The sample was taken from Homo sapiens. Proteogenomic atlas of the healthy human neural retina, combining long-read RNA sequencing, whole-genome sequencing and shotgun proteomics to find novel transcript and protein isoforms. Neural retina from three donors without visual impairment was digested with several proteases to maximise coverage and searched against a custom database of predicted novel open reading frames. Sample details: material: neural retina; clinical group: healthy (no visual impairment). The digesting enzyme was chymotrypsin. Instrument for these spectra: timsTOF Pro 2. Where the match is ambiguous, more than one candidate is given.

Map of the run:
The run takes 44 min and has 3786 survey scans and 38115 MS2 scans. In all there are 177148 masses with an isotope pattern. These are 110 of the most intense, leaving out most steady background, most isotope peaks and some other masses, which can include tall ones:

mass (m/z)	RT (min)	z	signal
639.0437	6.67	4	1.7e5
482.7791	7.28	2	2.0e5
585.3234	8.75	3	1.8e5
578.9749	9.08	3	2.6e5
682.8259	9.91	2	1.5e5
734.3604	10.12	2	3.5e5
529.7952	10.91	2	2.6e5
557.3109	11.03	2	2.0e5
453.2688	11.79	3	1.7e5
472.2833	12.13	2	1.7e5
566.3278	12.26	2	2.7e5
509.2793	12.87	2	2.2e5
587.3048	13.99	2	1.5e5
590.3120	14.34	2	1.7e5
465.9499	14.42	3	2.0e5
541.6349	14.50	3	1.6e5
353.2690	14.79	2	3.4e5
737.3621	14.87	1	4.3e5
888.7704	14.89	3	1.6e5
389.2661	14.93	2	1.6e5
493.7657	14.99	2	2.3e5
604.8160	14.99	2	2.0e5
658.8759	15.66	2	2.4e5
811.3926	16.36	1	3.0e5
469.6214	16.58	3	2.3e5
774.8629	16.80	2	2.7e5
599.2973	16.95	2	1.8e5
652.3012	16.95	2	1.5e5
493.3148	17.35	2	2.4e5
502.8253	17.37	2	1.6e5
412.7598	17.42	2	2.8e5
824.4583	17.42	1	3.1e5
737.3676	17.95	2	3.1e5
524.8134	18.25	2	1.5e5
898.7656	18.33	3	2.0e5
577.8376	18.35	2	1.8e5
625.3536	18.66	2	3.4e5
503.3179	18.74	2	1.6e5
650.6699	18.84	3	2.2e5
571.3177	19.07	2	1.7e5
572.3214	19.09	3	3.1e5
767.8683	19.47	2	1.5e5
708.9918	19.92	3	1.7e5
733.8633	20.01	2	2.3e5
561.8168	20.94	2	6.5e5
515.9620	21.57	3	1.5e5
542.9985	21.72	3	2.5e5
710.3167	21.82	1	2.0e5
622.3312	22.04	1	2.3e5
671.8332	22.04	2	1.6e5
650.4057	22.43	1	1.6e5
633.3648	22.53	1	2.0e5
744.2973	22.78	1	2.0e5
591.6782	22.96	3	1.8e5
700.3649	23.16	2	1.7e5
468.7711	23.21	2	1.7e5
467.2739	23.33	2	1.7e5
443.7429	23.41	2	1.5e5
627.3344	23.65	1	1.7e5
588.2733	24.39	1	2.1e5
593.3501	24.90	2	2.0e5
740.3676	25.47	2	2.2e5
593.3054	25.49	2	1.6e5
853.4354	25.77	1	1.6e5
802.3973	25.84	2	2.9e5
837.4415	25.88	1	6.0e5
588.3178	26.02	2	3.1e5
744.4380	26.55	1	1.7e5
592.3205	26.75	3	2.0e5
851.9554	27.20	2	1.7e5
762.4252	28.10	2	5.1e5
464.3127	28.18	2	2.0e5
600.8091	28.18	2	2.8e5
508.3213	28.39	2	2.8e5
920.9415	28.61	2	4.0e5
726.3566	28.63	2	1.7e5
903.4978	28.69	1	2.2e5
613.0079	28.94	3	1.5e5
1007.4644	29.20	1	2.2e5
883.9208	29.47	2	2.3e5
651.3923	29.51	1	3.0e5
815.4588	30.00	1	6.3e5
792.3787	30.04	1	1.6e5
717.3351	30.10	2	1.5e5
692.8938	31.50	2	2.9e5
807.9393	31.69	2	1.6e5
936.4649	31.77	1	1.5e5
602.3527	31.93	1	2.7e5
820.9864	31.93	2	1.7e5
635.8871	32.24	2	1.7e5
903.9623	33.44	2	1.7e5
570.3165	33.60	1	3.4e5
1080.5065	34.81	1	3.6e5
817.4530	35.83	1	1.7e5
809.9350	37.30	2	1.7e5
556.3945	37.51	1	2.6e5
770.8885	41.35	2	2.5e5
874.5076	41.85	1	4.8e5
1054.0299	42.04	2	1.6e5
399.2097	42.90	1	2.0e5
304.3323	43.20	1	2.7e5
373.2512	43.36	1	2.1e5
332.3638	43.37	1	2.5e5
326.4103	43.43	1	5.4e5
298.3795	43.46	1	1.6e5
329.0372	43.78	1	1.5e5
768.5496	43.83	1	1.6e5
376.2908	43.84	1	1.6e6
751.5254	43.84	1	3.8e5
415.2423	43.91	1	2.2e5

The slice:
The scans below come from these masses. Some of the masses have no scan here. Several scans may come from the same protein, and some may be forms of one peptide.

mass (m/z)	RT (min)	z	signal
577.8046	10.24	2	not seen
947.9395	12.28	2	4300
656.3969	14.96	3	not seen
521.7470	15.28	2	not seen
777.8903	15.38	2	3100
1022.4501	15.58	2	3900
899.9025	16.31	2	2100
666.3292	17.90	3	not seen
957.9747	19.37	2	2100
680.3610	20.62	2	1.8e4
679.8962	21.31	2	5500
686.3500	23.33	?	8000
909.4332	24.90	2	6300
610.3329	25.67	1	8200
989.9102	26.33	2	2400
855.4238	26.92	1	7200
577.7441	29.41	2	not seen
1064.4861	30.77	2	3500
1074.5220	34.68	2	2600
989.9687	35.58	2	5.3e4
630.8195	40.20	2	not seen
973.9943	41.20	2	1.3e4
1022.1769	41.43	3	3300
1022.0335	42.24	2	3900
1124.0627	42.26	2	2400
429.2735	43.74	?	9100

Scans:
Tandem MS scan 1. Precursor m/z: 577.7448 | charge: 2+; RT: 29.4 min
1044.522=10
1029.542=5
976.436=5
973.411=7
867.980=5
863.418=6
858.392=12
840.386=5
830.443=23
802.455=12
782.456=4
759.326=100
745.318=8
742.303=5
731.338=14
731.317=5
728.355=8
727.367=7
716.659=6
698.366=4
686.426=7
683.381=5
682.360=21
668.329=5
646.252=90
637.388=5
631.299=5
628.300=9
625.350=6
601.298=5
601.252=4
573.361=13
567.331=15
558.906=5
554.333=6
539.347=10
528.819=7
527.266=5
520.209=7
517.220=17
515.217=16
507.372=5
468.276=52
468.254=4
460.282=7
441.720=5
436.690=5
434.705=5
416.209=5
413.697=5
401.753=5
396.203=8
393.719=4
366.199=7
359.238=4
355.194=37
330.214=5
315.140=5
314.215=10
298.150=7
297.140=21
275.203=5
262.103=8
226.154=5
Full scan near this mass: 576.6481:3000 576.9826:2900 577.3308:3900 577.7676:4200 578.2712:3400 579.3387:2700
Proposed peptide: MC(cam)PQEIVDY, 0.98
Source protein: Acyl carrier protein, mitochondrial (NDUFAB1, O14561)
Annotated peaks: internal PQEI (468.25), b5 (646.25), a6 (731.34), b6-NH3 (742.30), b6 (759.33), b7-H2O (840.39), b7 (858.39), y7 (863.42), b8 (973.41)

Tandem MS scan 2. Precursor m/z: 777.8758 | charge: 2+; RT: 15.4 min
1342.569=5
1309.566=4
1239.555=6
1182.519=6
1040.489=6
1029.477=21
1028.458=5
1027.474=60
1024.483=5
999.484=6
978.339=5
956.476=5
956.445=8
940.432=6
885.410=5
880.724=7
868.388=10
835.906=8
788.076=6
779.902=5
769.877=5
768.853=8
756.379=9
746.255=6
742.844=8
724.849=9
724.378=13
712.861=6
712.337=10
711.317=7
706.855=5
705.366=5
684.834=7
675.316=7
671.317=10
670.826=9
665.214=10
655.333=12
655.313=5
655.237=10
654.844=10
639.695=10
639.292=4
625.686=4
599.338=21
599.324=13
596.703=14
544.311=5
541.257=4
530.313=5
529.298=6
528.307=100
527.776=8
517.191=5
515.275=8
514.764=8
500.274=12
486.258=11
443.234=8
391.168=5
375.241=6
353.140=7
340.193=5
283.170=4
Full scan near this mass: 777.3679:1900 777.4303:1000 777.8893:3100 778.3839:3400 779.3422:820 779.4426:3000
Proposed peptide: AAEAREQEAAPGGAGGL, 0.90
Source protein: Microtubule-associated protein 6 (MAP6, Q96JE9)
Annotated peaks: y8 (599.32), b14^2 (655.31), b15-NH3^2 (675.32), y15^2 (706.86), b16^2 (712.34), b7 (756.38), prec-H2O^2 (768.85), b8-NH3 (868.39), b8 (885.41), b9 (956.45), a10 (999.48), b10 (1027.47), b14 (1309.57)

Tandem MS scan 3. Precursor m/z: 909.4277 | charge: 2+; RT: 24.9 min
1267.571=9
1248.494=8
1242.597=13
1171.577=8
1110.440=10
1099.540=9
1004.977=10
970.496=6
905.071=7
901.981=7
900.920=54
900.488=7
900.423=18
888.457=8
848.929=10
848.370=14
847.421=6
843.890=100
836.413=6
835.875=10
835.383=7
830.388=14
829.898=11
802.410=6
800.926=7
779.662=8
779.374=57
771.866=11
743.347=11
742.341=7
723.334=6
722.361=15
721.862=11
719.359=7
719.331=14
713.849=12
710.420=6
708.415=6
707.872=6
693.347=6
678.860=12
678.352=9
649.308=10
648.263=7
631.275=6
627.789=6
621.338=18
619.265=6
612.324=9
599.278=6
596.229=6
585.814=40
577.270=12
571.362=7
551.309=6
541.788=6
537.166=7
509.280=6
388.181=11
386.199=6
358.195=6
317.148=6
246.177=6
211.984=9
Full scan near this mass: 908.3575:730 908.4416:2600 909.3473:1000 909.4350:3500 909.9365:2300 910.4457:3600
Proposed peptide: KVETLHDFEAANSDEL, 0.99
Source protein: Amphiphysin (AMPH, P49418)
Annotated peaks: b9-NH3^2 (541.79), b5 (571.36), b10-NH3^2 (577.27), b10^2 (585.81), b11-H2O^2 (612.32), b11^2 (621.34), y6-NH3 (631.28), y6 (648.26), b12^2 (678.35), b12^2 iso1 (678.86), b6 (708.42), y7 (719.33), b13^2 (721.86), y13-H2O^2 (722.36), b14^2 (779.37), y8-H2O (830.39), b15-NH3^2 (835.38), b15-NH3^2 iso1 (835.88), y15-H2O^2 (836.41), b15^2 (843.89), y8 (848.37), prec-H2O^2 (900.42), prec-NH3^2 (900.92), b8 (970.50), b9 (1099.54), y10 (1110.44)

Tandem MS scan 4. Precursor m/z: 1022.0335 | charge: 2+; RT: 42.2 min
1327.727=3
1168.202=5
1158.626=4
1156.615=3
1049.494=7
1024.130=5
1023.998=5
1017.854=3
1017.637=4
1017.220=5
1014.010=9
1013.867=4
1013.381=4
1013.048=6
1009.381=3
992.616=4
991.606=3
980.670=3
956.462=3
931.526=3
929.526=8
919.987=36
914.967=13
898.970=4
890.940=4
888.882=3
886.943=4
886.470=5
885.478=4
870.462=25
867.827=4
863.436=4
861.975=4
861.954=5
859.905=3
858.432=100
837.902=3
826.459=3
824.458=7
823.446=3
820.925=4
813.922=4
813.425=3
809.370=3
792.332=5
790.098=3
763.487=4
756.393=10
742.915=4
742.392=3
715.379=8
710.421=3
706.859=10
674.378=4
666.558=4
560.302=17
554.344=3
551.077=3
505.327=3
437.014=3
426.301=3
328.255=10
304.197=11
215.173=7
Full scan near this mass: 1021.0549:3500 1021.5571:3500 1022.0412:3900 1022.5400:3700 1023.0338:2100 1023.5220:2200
Proposed peptide: TLIPEGVNGIEERMTVVW, 0.90
Source protein: Dihydropyrimidinase-related protein 1 (CRMP1, Q14194)
Annotated peaks: b7 (710.42), b15^2 (820.93), b8 (824.46), y15^2 (858.43), b16-NH3^2 (861.95), b16^2 (870.46), y16^2 (914.97), b17^2 (919.99), prec-H2O^2 (1013.05), y8 (1049.49)

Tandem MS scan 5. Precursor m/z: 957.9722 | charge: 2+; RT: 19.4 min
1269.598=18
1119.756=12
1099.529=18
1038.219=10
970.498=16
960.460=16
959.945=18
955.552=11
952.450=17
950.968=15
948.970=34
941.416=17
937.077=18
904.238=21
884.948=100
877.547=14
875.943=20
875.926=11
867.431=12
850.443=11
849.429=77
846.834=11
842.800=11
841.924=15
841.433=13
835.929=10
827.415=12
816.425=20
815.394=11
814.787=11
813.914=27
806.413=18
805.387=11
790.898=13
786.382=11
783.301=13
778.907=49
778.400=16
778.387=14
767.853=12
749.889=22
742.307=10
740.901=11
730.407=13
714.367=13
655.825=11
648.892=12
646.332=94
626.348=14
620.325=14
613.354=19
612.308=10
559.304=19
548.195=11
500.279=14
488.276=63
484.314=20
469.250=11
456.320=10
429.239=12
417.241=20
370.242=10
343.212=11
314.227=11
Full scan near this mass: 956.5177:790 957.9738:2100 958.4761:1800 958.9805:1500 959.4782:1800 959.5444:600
Proposed peptide: KQQVEGTAQEAVSAAGAAAQ, 0.99
Source protein: Adipogenesis regulatory factor (ADIRF, Q15847)
Annotated peaks: y7 (559.30), b5 (613.35), b12-H2O^2 (626.35), y8 (646.33), b14^2 (714.37), b15-H2O^2 (740.90), b15^2 (749.89), b16^2 (778.39), b17-NH3^2 (805.39), b17^2 (813.91), y10 (816.43), b18^2 (849.43), b19-H2O^2 (875.94), b19^2 (884.95), prec-H2O^2 (948.97), b9-H2O (952.45), b9 (970.50), b10 (1099.53), b12 (1269.60)

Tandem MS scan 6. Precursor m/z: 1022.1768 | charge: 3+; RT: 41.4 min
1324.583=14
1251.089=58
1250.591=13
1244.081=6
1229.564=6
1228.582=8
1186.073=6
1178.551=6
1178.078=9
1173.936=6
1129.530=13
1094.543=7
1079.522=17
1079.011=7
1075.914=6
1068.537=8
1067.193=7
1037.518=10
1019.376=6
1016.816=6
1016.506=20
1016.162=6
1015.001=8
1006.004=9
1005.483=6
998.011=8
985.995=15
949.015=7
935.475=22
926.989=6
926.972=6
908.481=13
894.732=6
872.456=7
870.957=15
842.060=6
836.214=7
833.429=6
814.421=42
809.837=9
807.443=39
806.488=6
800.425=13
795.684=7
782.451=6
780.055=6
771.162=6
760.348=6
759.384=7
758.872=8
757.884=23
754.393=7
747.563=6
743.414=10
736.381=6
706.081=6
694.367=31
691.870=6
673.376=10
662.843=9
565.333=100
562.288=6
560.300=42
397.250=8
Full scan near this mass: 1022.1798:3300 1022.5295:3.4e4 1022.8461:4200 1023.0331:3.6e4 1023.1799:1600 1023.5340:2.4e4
Proposed peptide: TAAAEEEKVLGETANILETGETLEPAGAHL, 0.90
Source protein: A-kinase anchor protein 12 (AKAP12, Q02952)
Annotated peaks: y13^2 (662.84), b14-H2O^2 (691.87), y7 (694.37), b15^2 (757.88), y8 (807.44), b16^2 (814.42), b17^2 (870.96), y9 (908.48), b18-NH3^2 (926.97), b18^2 (935.48), b19^2 (986.00), b20-H2O^2 (1005.48), b20-NH3^2 (1006.00), prec-H2O^3 (1016.16), prec-NH3^3 (1016.51), y10 (1037.52), y21^2 (1068.54), b21^2 (1079.01), b21^2 iso1 (1079.52), y11 (1094.54), b22^2 (1129.53), b23^2 (1186.07), b12 (1228.58), b24^2 (1250.59)

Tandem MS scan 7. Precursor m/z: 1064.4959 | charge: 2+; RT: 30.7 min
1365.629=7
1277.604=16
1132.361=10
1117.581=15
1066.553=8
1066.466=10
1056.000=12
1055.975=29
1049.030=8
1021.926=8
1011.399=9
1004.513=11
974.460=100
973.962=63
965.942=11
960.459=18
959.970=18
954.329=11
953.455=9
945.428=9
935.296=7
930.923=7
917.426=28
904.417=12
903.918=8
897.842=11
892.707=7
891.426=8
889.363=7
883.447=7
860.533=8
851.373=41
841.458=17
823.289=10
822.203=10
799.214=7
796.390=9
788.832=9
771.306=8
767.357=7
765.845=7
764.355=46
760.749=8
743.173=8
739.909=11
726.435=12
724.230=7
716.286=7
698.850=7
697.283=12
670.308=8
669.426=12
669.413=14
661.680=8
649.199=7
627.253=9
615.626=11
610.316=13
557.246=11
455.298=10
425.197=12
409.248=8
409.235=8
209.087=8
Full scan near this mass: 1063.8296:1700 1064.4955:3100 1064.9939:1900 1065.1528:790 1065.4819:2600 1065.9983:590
Proposed peptide: GLQRITGDYLC(cam)SPEENIY, 0.99
Source protein: Protein unc-119 homolog A (UNC119, Q13432)
Annotated peaks: b6 (669.41), b7 (726.44), y6 (764.36), b8 (841.46), y7 (851.37), b16^2 (917.43), b17^2 (973.96), b17^2 iso1 (974.46), b9 (1004.51), y8 (1011.40), prec-NH3^2 (1056.00), b10 (1117.58), b11 (1277.60)

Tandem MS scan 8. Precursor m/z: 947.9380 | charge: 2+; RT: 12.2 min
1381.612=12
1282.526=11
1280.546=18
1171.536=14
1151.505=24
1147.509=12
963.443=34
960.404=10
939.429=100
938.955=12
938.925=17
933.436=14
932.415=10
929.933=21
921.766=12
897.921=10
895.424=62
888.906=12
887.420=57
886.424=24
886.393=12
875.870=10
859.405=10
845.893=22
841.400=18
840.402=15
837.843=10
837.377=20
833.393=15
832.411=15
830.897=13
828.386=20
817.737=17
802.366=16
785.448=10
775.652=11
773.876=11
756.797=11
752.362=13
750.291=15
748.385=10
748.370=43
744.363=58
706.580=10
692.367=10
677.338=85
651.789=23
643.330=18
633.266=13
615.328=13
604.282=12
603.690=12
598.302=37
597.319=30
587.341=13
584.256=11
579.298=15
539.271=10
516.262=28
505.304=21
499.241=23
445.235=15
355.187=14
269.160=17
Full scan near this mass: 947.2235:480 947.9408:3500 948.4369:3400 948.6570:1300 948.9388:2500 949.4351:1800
Proposed peptide: TNATGAVESTSQAGDRGSVS, 0.99
Source protein: Protein kinase C and casein kinase substrate in neurons protein 1 (PACSIN1, Q9BY11)
Annotated peaks: b6 (516.26), b7-H2O (597.32), b7-NH3 (598.30), b7 (615.33), y7 (677.34), b8 (744.36), y8 (748.37), b16^2 (773.88), b17^2 (802.37), b18-NH3^2 (837.38), y18^2 (840.40), b18^2 (845.89), y9-NH3 (859.41), b19-H2O^2 (886.42), y19-NH3^2 (888.91), b19^2 (895.42), b10 (932.42), prec-H2O^2 (938.93), prec-NH3^2 (939.43), y10 (963.44), b12 (1147.51), y12 (1151.51), y13 (1280.55)

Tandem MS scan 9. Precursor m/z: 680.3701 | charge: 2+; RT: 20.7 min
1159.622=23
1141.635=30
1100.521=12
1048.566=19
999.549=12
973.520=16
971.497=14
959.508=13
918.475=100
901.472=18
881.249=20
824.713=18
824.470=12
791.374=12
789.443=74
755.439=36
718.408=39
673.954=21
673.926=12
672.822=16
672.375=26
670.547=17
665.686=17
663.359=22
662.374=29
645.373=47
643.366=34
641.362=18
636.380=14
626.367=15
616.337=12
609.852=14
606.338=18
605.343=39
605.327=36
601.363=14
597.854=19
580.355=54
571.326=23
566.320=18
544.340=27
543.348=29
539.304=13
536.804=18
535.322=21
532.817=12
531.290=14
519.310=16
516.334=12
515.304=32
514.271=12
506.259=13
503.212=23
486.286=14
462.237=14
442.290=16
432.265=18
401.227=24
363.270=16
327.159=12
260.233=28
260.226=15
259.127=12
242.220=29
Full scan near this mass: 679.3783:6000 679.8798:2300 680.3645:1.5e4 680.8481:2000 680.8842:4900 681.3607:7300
Proposed peptide: AELKEALSEEIK, 0.99
Source protein: Guanylate kinase (GUK1, Q16774)
Annotated peaks: b5 (571.33), y10^2 (580.36), y5 (605.33), y5 iso1 (606.34), y6 (718.41), b7 (755.44), y7 (789.44), b8-H2O (824.47), y8-NH3 (901.47), y8 (918.48), b9 (971.50), b10 (1100.52), y10-H2O (1141.64), y10 (1159.62)

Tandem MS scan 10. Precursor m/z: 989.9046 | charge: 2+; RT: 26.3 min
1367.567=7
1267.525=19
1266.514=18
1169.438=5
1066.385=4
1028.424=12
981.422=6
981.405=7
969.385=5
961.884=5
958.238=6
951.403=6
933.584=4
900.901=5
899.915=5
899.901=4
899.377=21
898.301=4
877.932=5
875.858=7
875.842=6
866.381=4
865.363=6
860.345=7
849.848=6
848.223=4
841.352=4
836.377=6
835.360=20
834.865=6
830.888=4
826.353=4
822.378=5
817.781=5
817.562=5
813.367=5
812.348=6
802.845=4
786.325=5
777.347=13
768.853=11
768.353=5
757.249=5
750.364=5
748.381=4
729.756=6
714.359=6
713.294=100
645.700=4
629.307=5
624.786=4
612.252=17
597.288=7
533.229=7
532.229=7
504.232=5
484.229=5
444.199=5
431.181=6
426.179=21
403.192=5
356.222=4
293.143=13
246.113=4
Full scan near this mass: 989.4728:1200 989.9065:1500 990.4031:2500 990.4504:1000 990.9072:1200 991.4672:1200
Proposed peptide: VEYDKNSDDTVTWDEY, 0.90
Source protein: Reticulocalbin-2 (RCN2, Q14257)
Annotated peaks: internal DDTV (431.18), b11-H2O^2 (624.79), y5 (713.29), b13-H2O^2 (768.35), b13-NH3^2 (768.85), b13^2 (777.35), y6 (812.35), b14-NH3^2 (826.35), b14^2 (834.87), b7 (836.38), y14^2 (875.86), b15^2 (899.38), b8 (951.40), prec-NH3^2 (981.41), y8 (1028.42), b11 (1266.51), b11 iso1 (1267.53), b12 (1367.57)

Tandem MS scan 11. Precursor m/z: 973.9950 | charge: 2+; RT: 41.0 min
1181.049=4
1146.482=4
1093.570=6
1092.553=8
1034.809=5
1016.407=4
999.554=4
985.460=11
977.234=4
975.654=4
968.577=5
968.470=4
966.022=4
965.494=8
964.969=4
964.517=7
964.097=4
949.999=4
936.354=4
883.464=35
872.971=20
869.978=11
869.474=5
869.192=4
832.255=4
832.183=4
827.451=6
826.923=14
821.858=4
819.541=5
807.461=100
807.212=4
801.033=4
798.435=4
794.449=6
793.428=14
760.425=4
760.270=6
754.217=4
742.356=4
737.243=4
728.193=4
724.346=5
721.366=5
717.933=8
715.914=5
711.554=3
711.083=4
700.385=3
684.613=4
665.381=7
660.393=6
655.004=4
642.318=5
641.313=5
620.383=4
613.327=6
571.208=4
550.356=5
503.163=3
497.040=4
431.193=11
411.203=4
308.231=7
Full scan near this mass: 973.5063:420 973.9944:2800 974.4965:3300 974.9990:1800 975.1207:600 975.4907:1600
Proposed peptide: SDMPPLTLEGIQDRVLY, 0.99
Source protein: Acyl carrier protein, mitochondrial (NDUFAB1, O14561)
Annotated peaks: y4 (550.36), b6 (641.31), y5 (665.38), b7-H2O (724.35), b7 (742.36), y6 (793.43), y14-H2O^2 (798.44), y14^2 (807.46), b15^2 (826.92), y15^2 (872.97), b16^2 (883.46), prec-H2O^2 (964.97), prec-NH3^2 (965.49), y9 (1092.55), y9 iso1 (1093.57)

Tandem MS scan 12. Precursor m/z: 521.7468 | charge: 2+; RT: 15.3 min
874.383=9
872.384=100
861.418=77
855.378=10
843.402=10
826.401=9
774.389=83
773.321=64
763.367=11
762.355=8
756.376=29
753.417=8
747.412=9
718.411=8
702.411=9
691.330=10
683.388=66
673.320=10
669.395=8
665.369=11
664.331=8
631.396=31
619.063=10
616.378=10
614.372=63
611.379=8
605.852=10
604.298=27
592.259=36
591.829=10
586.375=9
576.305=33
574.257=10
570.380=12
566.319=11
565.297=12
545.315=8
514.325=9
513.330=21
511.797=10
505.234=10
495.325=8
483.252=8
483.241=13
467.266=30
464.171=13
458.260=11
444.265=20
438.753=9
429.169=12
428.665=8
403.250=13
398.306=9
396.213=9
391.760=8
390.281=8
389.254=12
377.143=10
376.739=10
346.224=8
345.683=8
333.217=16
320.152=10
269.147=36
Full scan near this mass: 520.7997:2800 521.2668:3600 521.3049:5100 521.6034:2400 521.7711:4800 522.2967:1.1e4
Proposed peptide: GLVKDTC(cam)SY, 0.99
Source protein: Glycogenin-1 (GYG1, P46976)
Annotated peaks: b6 (614.37), b7-H2O (756.38), y6 (773.32), b7 (774.39), b8-H2O (843.40), y7-NH3 (855.38), b8 (861.42), y7 (872.38)

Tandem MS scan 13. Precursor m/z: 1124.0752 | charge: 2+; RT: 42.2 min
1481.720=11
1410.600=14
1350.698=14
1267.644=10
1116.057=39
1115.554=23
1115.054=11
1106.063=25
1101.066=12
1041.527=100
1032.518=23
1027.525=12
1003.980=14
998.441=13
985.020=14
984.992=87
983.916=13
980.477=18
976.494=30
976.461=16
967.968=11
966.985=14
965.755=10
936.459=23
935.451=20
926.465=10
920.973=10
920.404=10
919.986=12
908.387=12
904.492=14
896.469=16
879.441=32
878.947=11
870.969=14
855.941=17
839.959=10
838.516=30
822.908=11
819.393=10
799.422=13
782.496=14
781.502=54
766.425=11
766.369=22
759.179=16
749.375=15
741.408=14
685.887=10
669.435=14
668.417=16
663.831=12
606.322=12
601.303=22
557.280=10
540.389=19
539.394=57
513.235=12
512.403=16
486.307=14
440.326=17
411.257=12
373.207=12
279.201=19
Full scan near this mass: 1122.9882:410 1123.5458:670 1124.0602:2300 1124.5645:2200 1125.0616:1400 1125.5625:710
Proposed peptide: GLRIVEIGDENATLDGTDVLF, 0.90
Source protein: Putative hydrolase DDAH2 (DDAH2, O95865)
Annotated peaks: b6 (668.42), b14^2 (741.41), y7 (766.37), b7 (781.50), b7 iso1 (782.50), b8 (838.52), y8 (879.44), b18-H2O^2 (926.47), b18^2 (935.45), b19-NH3^2 (976.49), y9 (980.48), b19^2 (984.99), b20-H2O^2 (1032.52), b20^2 (1041.53), prec-H2O^2 (1115.05), prec-NH3^2 (1115.55), prec-NH3^2 iso1 (1116.06), b12 (1267.64), b13-H2O (1350.70)

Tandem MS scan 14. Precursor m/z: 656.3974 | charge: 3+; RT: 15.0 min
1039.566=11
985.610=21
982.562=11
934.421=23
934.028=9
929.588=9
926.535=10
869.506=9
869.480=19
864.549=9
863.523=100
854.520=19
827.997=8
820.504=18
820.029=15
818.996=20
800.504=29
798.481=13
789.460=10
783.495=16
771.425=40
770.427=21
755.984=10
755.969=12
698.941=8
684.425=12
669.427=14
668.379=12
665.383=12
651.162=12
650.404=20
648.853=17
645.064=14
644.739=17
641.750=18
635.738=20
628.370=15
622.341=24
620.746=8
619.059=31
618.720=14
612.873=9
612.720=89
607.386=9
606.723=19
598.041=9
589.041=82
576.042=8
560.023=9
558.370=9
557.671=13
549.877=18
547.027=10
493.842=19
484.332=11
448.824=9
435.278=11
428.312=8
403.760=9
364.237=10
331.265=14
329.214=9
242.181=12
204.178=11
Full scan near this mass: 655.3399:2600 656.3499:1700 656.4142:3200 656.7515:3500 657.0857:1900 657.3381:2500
Proposed peptide: LQSKNAGAVIGKGGKNIKAL, 0.99
Source protein: Heterogeneous nuclear ribonucleoprotein K (HNRNPK, P61978)
Annotated peaks: internal KNIK (484.33), y11^2 (549.88), y5 (558.37), b13^2 (612.87), prec-H2O^3 (650.40), y6-NH3 (669.43), y15^2 (698.94), y16^2 (755.97), b8 (770.43), y8-NH3 (783.50), y8 (800.50), b17^2 (819.00), y17^2 (820.03), y18-H2O^2 (854.52), y18^2 (863.52), b9 (869.48), b10 (982.56), y10 (985.61), b11 (1039.57)

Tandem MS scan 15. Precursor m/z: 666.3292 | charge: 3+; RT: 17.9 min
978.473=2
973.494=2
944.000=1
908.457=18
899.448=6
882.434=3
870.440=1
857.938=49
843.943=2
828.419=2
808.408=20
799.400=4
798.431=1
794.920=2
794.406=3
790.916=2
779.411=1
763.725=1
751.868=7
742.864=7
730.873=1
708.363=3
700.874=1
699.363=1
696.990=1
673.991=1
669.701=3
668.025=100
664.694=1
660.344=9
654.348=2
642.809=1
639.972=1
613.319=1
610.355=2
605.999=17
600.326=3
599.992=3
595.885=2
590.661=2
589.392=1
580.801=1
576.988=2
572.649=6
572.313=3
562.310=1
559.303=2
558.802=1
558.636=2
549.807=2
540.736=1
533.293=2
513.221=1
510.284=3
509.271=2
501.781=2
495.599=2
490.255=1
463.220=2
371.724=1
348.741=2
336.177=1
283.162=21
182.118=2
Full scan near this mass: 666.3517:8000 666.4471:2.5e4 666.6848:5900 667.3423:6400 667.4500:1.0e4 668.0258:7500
Proposed peptide: SKGGSGGKTTGTPPDSSLVTY, 0.90
Source protein: Dynactin subunit 2 (DCTN2, Q13561)
Annotated peaks: b12^2 (510.28), b7-H2O (513.22), b13-H2O^2 (549.81), b13^2 (558.80), prec-H2O^3 (660.34), b16-H2O^2 (699.36), b16^2 (708.36), b17-H2O^2 (742.86), b17^2 (751.87), y16^2 (790.92), b18-H2O^2 (799.40), b18^2 (808.41), b19^2 (857.94), y19-H2O^2 (882.43), b20-H2O^2 (899.45), b20^2 (908.46), y9 (978.47)

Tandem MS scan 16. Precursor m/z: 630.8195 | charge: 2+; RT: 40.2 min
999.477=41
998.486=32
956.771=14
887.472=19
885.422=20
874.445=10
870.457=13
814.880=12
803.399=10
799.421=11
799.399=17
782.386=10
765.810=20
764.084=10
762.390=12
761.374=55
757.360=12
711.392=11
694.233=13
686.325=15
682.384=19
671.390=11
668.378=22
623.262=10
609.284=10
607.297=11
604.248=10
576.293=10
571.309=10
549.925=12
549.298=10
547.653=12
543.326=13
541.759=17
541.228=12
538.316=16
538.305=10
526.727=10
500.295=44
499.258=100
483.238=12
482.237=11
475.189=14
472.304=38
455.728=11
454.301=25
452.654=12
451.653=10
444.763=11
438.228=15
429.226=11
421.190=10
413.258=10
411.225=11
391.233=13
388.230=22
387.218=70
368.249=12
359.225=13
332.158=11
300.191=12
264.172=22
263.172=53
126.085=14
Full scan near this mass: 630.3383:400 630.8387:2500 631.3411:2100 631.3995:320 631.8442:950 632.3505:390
Proposed peptide: SLGEIPAMAQPF, 0.90
Source protein: Glycogenin-1 (GYG1, P46976)
Annotated peaks: b7 (668.38), y7 (761.37), y7 iso1 (762.39), b8 (799.40), b9 (870.46), y8 (874.45), b10 (998.49)

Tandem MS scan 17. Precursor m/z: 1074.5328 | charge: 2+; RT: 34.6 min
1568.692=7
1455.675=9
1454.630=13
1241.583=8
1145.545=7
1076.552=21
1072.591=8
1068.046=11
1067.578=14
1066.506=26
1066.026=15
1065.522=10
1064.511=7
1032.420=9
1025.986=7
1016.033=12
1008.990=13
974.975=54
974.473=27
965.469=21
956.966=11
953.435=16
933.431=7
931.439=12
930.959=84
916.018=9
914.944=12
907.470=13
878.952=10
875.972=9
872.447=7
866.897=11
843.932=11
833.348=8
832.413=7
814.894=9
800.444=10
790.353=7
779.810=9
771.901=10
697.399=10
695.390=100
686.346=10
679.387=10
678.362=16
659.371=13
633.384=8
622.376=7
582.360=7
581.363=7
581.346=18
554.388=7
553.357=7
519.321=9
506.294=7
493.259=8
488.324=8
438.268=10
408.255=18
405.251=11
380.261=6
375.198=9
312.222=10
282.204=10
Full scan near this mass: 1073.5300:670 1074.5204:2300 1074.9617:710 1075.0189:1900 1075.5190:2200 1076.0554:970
Proposed peptide: VTSPPVNPDPTTADHLTC(cam)LL, 0.90
Source protein: Dihydropyrimidinase-related protein 4 (DPYSL4, O14531)
Annotated peaks: b6 (581.35), b6 iso1 (582.36), b7-NH3 (678.36), b7 (695.39), b17^2 (872.45), b9 (907.47), y17^2 (930.96), y18-H2O^2 (965.47), y18^2 (974.47), y18^2 iso1 (974.98), b19^2 (1008.99), y19-H2O^2 (1016.03), prec-H2O^2 (1065.52), prec-NH3^2 (1066.03), y11 (1241.58)

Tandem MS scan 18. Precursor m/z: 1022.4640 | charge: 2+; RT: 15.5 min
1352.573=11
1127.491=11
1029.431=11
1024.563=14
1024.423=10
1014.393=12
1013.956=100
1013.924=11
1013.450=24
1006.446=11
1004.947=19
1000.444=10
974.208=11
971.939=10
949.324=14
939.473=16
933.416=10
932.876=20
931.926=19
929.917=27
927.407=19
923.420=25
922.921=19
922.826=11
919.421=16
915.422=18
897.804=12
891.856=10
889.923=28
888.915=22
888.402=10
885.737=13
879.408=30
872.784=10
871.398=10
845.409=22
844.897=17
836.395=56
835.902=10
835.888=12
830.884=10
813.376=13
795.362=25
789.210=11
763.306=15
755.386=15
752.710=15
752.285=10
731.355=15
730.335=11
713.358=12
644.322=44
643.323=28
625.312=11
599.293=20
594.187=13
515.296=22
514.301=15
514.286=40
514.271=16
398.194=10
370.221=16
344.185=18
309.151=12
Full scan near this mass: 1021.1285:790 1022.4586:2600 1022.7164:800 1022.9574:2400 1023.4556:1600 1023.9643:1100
Proposed peptide: NATGAVESTSQAGDRGSVSSY, 0.99
Source protein: Protein kinase C and casein kinase substrate in neurons protein 1 (PACSIN1, Q9BY11)
Annotated peaks: b6 (514.27), b7-H2O (625.31), b7 (643.32), b8 (730.34), y7 (755.39), b17^2 (795.36), b9-H2O (813.38), b18-H2O^2 (835.89), b18-NH3^2 (836.40), b18^2 (844.90), b18^2 iso1 (845.41), y18^2 (879.41), b19^2 (888.40), b20-H2O^2 (922.92), b20-NH3^2 (923.42), y9 (927.41), y19^2 (929.92), b20^2 (931.93), prec-H2O^2 (1013.45), prec-NH3^2 (1013.96), b11-NH3 (1029.43)

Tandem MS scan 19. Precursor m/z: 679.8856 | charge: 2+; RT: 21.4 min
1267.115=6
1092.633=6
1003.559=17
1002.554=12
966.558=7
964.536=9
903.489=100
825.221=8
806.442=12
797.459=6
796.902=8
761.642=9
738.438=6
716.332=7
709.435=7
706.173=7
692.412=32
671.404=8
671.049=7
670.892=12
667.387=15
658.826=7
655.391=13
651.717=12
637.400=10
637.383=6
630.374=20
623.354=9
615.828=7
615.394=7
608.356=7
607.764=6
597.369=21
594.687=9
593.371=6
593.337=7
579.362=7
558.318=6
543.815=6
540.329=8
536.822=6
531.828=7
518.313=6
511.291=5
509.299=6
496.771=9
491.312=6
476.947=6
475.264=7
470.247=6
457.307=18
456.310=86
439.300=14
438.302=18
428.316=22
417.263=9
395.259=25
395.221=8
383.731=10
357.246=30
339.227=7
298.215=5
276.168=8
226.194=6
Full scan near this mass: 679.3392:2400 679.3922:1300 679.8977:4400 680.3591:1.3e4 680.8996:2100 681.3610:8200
Proposed peptide: VEKVPNPSLKTF, 0.99
Source protein: Mapk-regulated corepressor-interacting protein 1 (MCRIP1, C9JLW8)
Annotated peaks: y3 (395.22), b11^2 (597.37), y11^2 (630.37), b6 (667.39), prec-H2O^2 (670.89), prec-H2O^2 iso1 (671.40), y6 (692.41), y7 (806.44), y8 (903.49), b9 (964.54), y9 (1002.55), b10 (1092.63)

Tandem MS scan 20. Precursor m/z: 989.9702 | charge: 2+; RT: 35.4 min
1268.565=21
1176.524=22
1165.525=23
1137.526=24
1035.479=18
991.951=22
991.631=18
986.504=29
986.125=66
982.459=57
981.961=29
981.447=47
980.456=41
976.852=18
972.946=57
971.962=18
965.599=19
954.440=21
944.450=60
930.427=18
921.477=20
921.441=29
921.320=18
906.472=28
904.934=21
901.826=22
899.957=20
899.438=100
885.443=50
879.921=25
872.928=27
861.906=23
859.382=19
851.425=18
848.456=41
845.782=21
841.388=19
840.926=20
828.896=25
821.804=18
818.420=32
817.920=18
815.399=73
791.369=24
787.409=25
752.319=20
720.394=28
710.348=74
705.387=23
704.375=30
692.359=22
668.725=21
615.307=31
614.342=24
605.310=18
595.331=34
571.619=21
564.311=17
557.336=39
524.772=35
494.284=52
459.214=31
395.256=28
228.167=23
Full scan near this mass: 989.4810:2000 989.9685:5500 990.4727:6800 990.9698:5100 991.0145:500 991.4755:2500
Proposed peptide: IGGLSFETTEESLRNYY, 0.99
Source protein: Heterogeneous nuclear ribonucleoproteins A2/B1 (HNRNPA2B1, P22626)
Annotated peaks: internal EESL (459.21), b6-H2O (557.34), y4 (615.31), b7 (704.38), b7 iso1 (705.39), b8-H2O (787.41), y6 (815.40), b15^2 (817.92), b15^2 iso1 (818.42), b16^2 (899.44), y15^2 (904.93), b9 (906.47), y7 (944.45), prec-NH3^2 (981.45), prec-NH3^2 iso1 (981.96), prec-NH3^2 iso2 (982.46), b10 (1035.48)

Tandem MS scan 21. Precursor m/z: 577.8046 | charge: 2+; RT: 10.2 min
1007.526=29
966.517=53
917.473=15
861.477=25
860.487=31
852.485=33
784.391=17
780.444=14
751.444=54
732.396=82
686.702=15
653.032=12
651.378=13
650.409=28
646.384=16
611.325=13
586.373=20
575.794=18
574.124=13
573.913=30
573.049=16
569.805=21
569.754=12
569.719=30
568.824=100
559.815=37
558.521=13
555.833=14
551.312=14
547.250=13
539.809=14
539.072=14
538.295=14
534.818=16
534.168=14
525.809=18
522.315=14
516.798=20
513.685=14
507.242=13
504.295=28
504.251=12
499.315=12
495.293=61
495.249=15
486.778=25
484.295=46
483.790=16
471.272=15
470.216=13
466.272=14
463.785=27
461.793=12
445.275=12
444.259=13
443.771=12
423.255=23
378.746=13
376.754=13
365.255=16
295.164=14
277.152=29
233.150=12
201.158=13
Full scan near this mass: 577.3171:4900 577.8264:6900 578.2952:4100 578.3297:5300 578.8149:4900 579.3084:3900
Proposed peptide: STNTTKVKEF, 0.99
Source protein: Glucose-6-phosphate isomerase (GPI, P06744)
Annotated peaks: b9^2 (495.25), y4-H2O (504.30), prec-H2O^2 (568.82), y5 (650.41), b7 (732.40), y6 (751.44), y7 (852.49), b8 (860.49), b8 iso1 (861.48), y8 (966.52)

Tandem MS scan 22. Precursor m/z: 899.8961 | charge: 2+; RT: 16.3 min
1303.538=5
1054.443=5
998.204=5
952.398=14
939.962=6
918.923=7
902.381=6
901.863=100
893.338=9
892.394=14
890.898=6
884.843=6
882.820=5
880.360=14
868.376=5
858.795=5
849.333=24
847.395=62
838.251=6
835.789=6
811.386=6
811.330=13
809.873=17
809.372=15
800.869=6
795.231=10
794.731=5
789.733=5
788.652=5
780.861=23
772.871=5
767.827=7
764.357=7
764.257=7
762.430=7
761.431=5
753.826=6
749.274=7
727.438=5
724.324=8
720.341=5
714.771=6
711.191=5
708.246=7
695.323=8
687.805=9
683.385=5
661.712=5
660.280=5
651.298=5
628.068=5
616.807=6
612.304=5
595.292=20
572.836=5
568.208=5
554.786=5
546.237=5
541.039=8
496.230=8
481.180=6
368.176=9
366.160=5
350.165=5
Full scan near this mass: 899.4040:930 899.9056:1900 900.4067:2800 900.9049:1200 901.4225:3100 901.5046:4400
Proposed peptide: SKQGSGSSQPMEVQEGY, 0.90
Source protein: Transcription intermediary factor 1-beta (TRIM28, Q13263)
Annotated peaks: y5 (595.29), y6 (724.32), b15^2 (780.86), b16-NH3^2 (800.87), b16^2 (809.37), b16^2 iso1 (809.87), b9 (847.40), prec-H2O^2 (890.90)

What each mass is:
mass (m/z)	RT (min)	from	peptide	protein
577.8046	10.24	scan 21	STNTTKVKEF	GPI
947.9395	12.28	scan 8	TNATGAVESTSQAGDRGSVS	PACSIN1
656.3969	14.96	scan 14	LQSKNAGAVIGKGGKNIKAL	HNRNPK
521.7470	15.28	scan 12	GLVKDTC(cam)SY	GYG1
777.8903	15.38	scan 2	AAEAREQEAAPGGAGGL	MAP6
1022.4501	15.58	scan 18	NATGAVESTSQAGDRGSVSSY	PACSIN1
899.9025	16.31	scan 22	SKQGSGSSQPMEVQEGY	TRIM28
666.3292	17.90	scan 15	SKGGSGGKTTGTPPDSSLVTY	DCTN2
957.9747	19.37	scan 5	KQQVEGTAQEAVSAAGAAAQ	ADIRF
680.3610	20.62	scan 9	AELKEALSEEIK	GUK1
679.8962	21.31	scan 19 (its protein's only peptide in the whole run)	VEKVPNPSLKTF	MCRIP1 (rests on one peptide)
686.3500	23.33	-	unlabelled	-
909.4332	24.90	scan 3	KVETLHDFEAANSDEL	AMPH
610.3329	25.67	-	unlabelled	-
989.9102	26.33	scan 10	VEYDKNSDDTVTWDEY	RCN2
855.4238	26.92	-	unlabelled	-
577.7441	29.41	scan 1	MC(cam)PQEIVDY	NDUFAB1
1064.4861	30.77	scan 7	GLQRITGDYLC(cam)SPEENIY	UNC119
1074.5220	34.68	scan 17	VTSPPVNPDPTTADHLTC(cam)LL	DPYSL4
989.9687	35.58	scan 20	IGGLSFETTEESLRNYY	HNRNPA2B1
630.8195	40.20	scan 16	SLGEIPAMAQPF	GYG1
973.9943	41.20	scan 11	SDMPPLTLEGIQDRVLY	NDUFAB1
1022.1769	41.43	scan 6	TAAAEEEKVLGETANILETGETLEPAGAHL	AKAP12
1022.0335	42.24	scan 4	TLIPEGVNGIEERMTVVW	CRMP1
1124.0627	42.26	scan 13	GLRIVEIGDENATLDGTDVLF	DDAH2
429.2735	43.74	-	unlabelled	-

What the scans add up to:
- Scans 1 and 11: 2 peptides of Acyl carrier protein, mitochondrial (NDUFAB1, O14561). These scans cover residues 69-85 and 139-147 of its 156 residues.
- Scans 8 and 18: 2 peptides of Protein kinase C and casein kinase substrate in neurons protein 1 (PACSIN1, Q9BY11). These scans cover residues 329-350 of its 444 residues.
- Scans 12 and 16: 2 peptides of Glycogenin-1 (GYG1, P46976). These scans cover residues 265-273 and 304-315 of its 350 residues.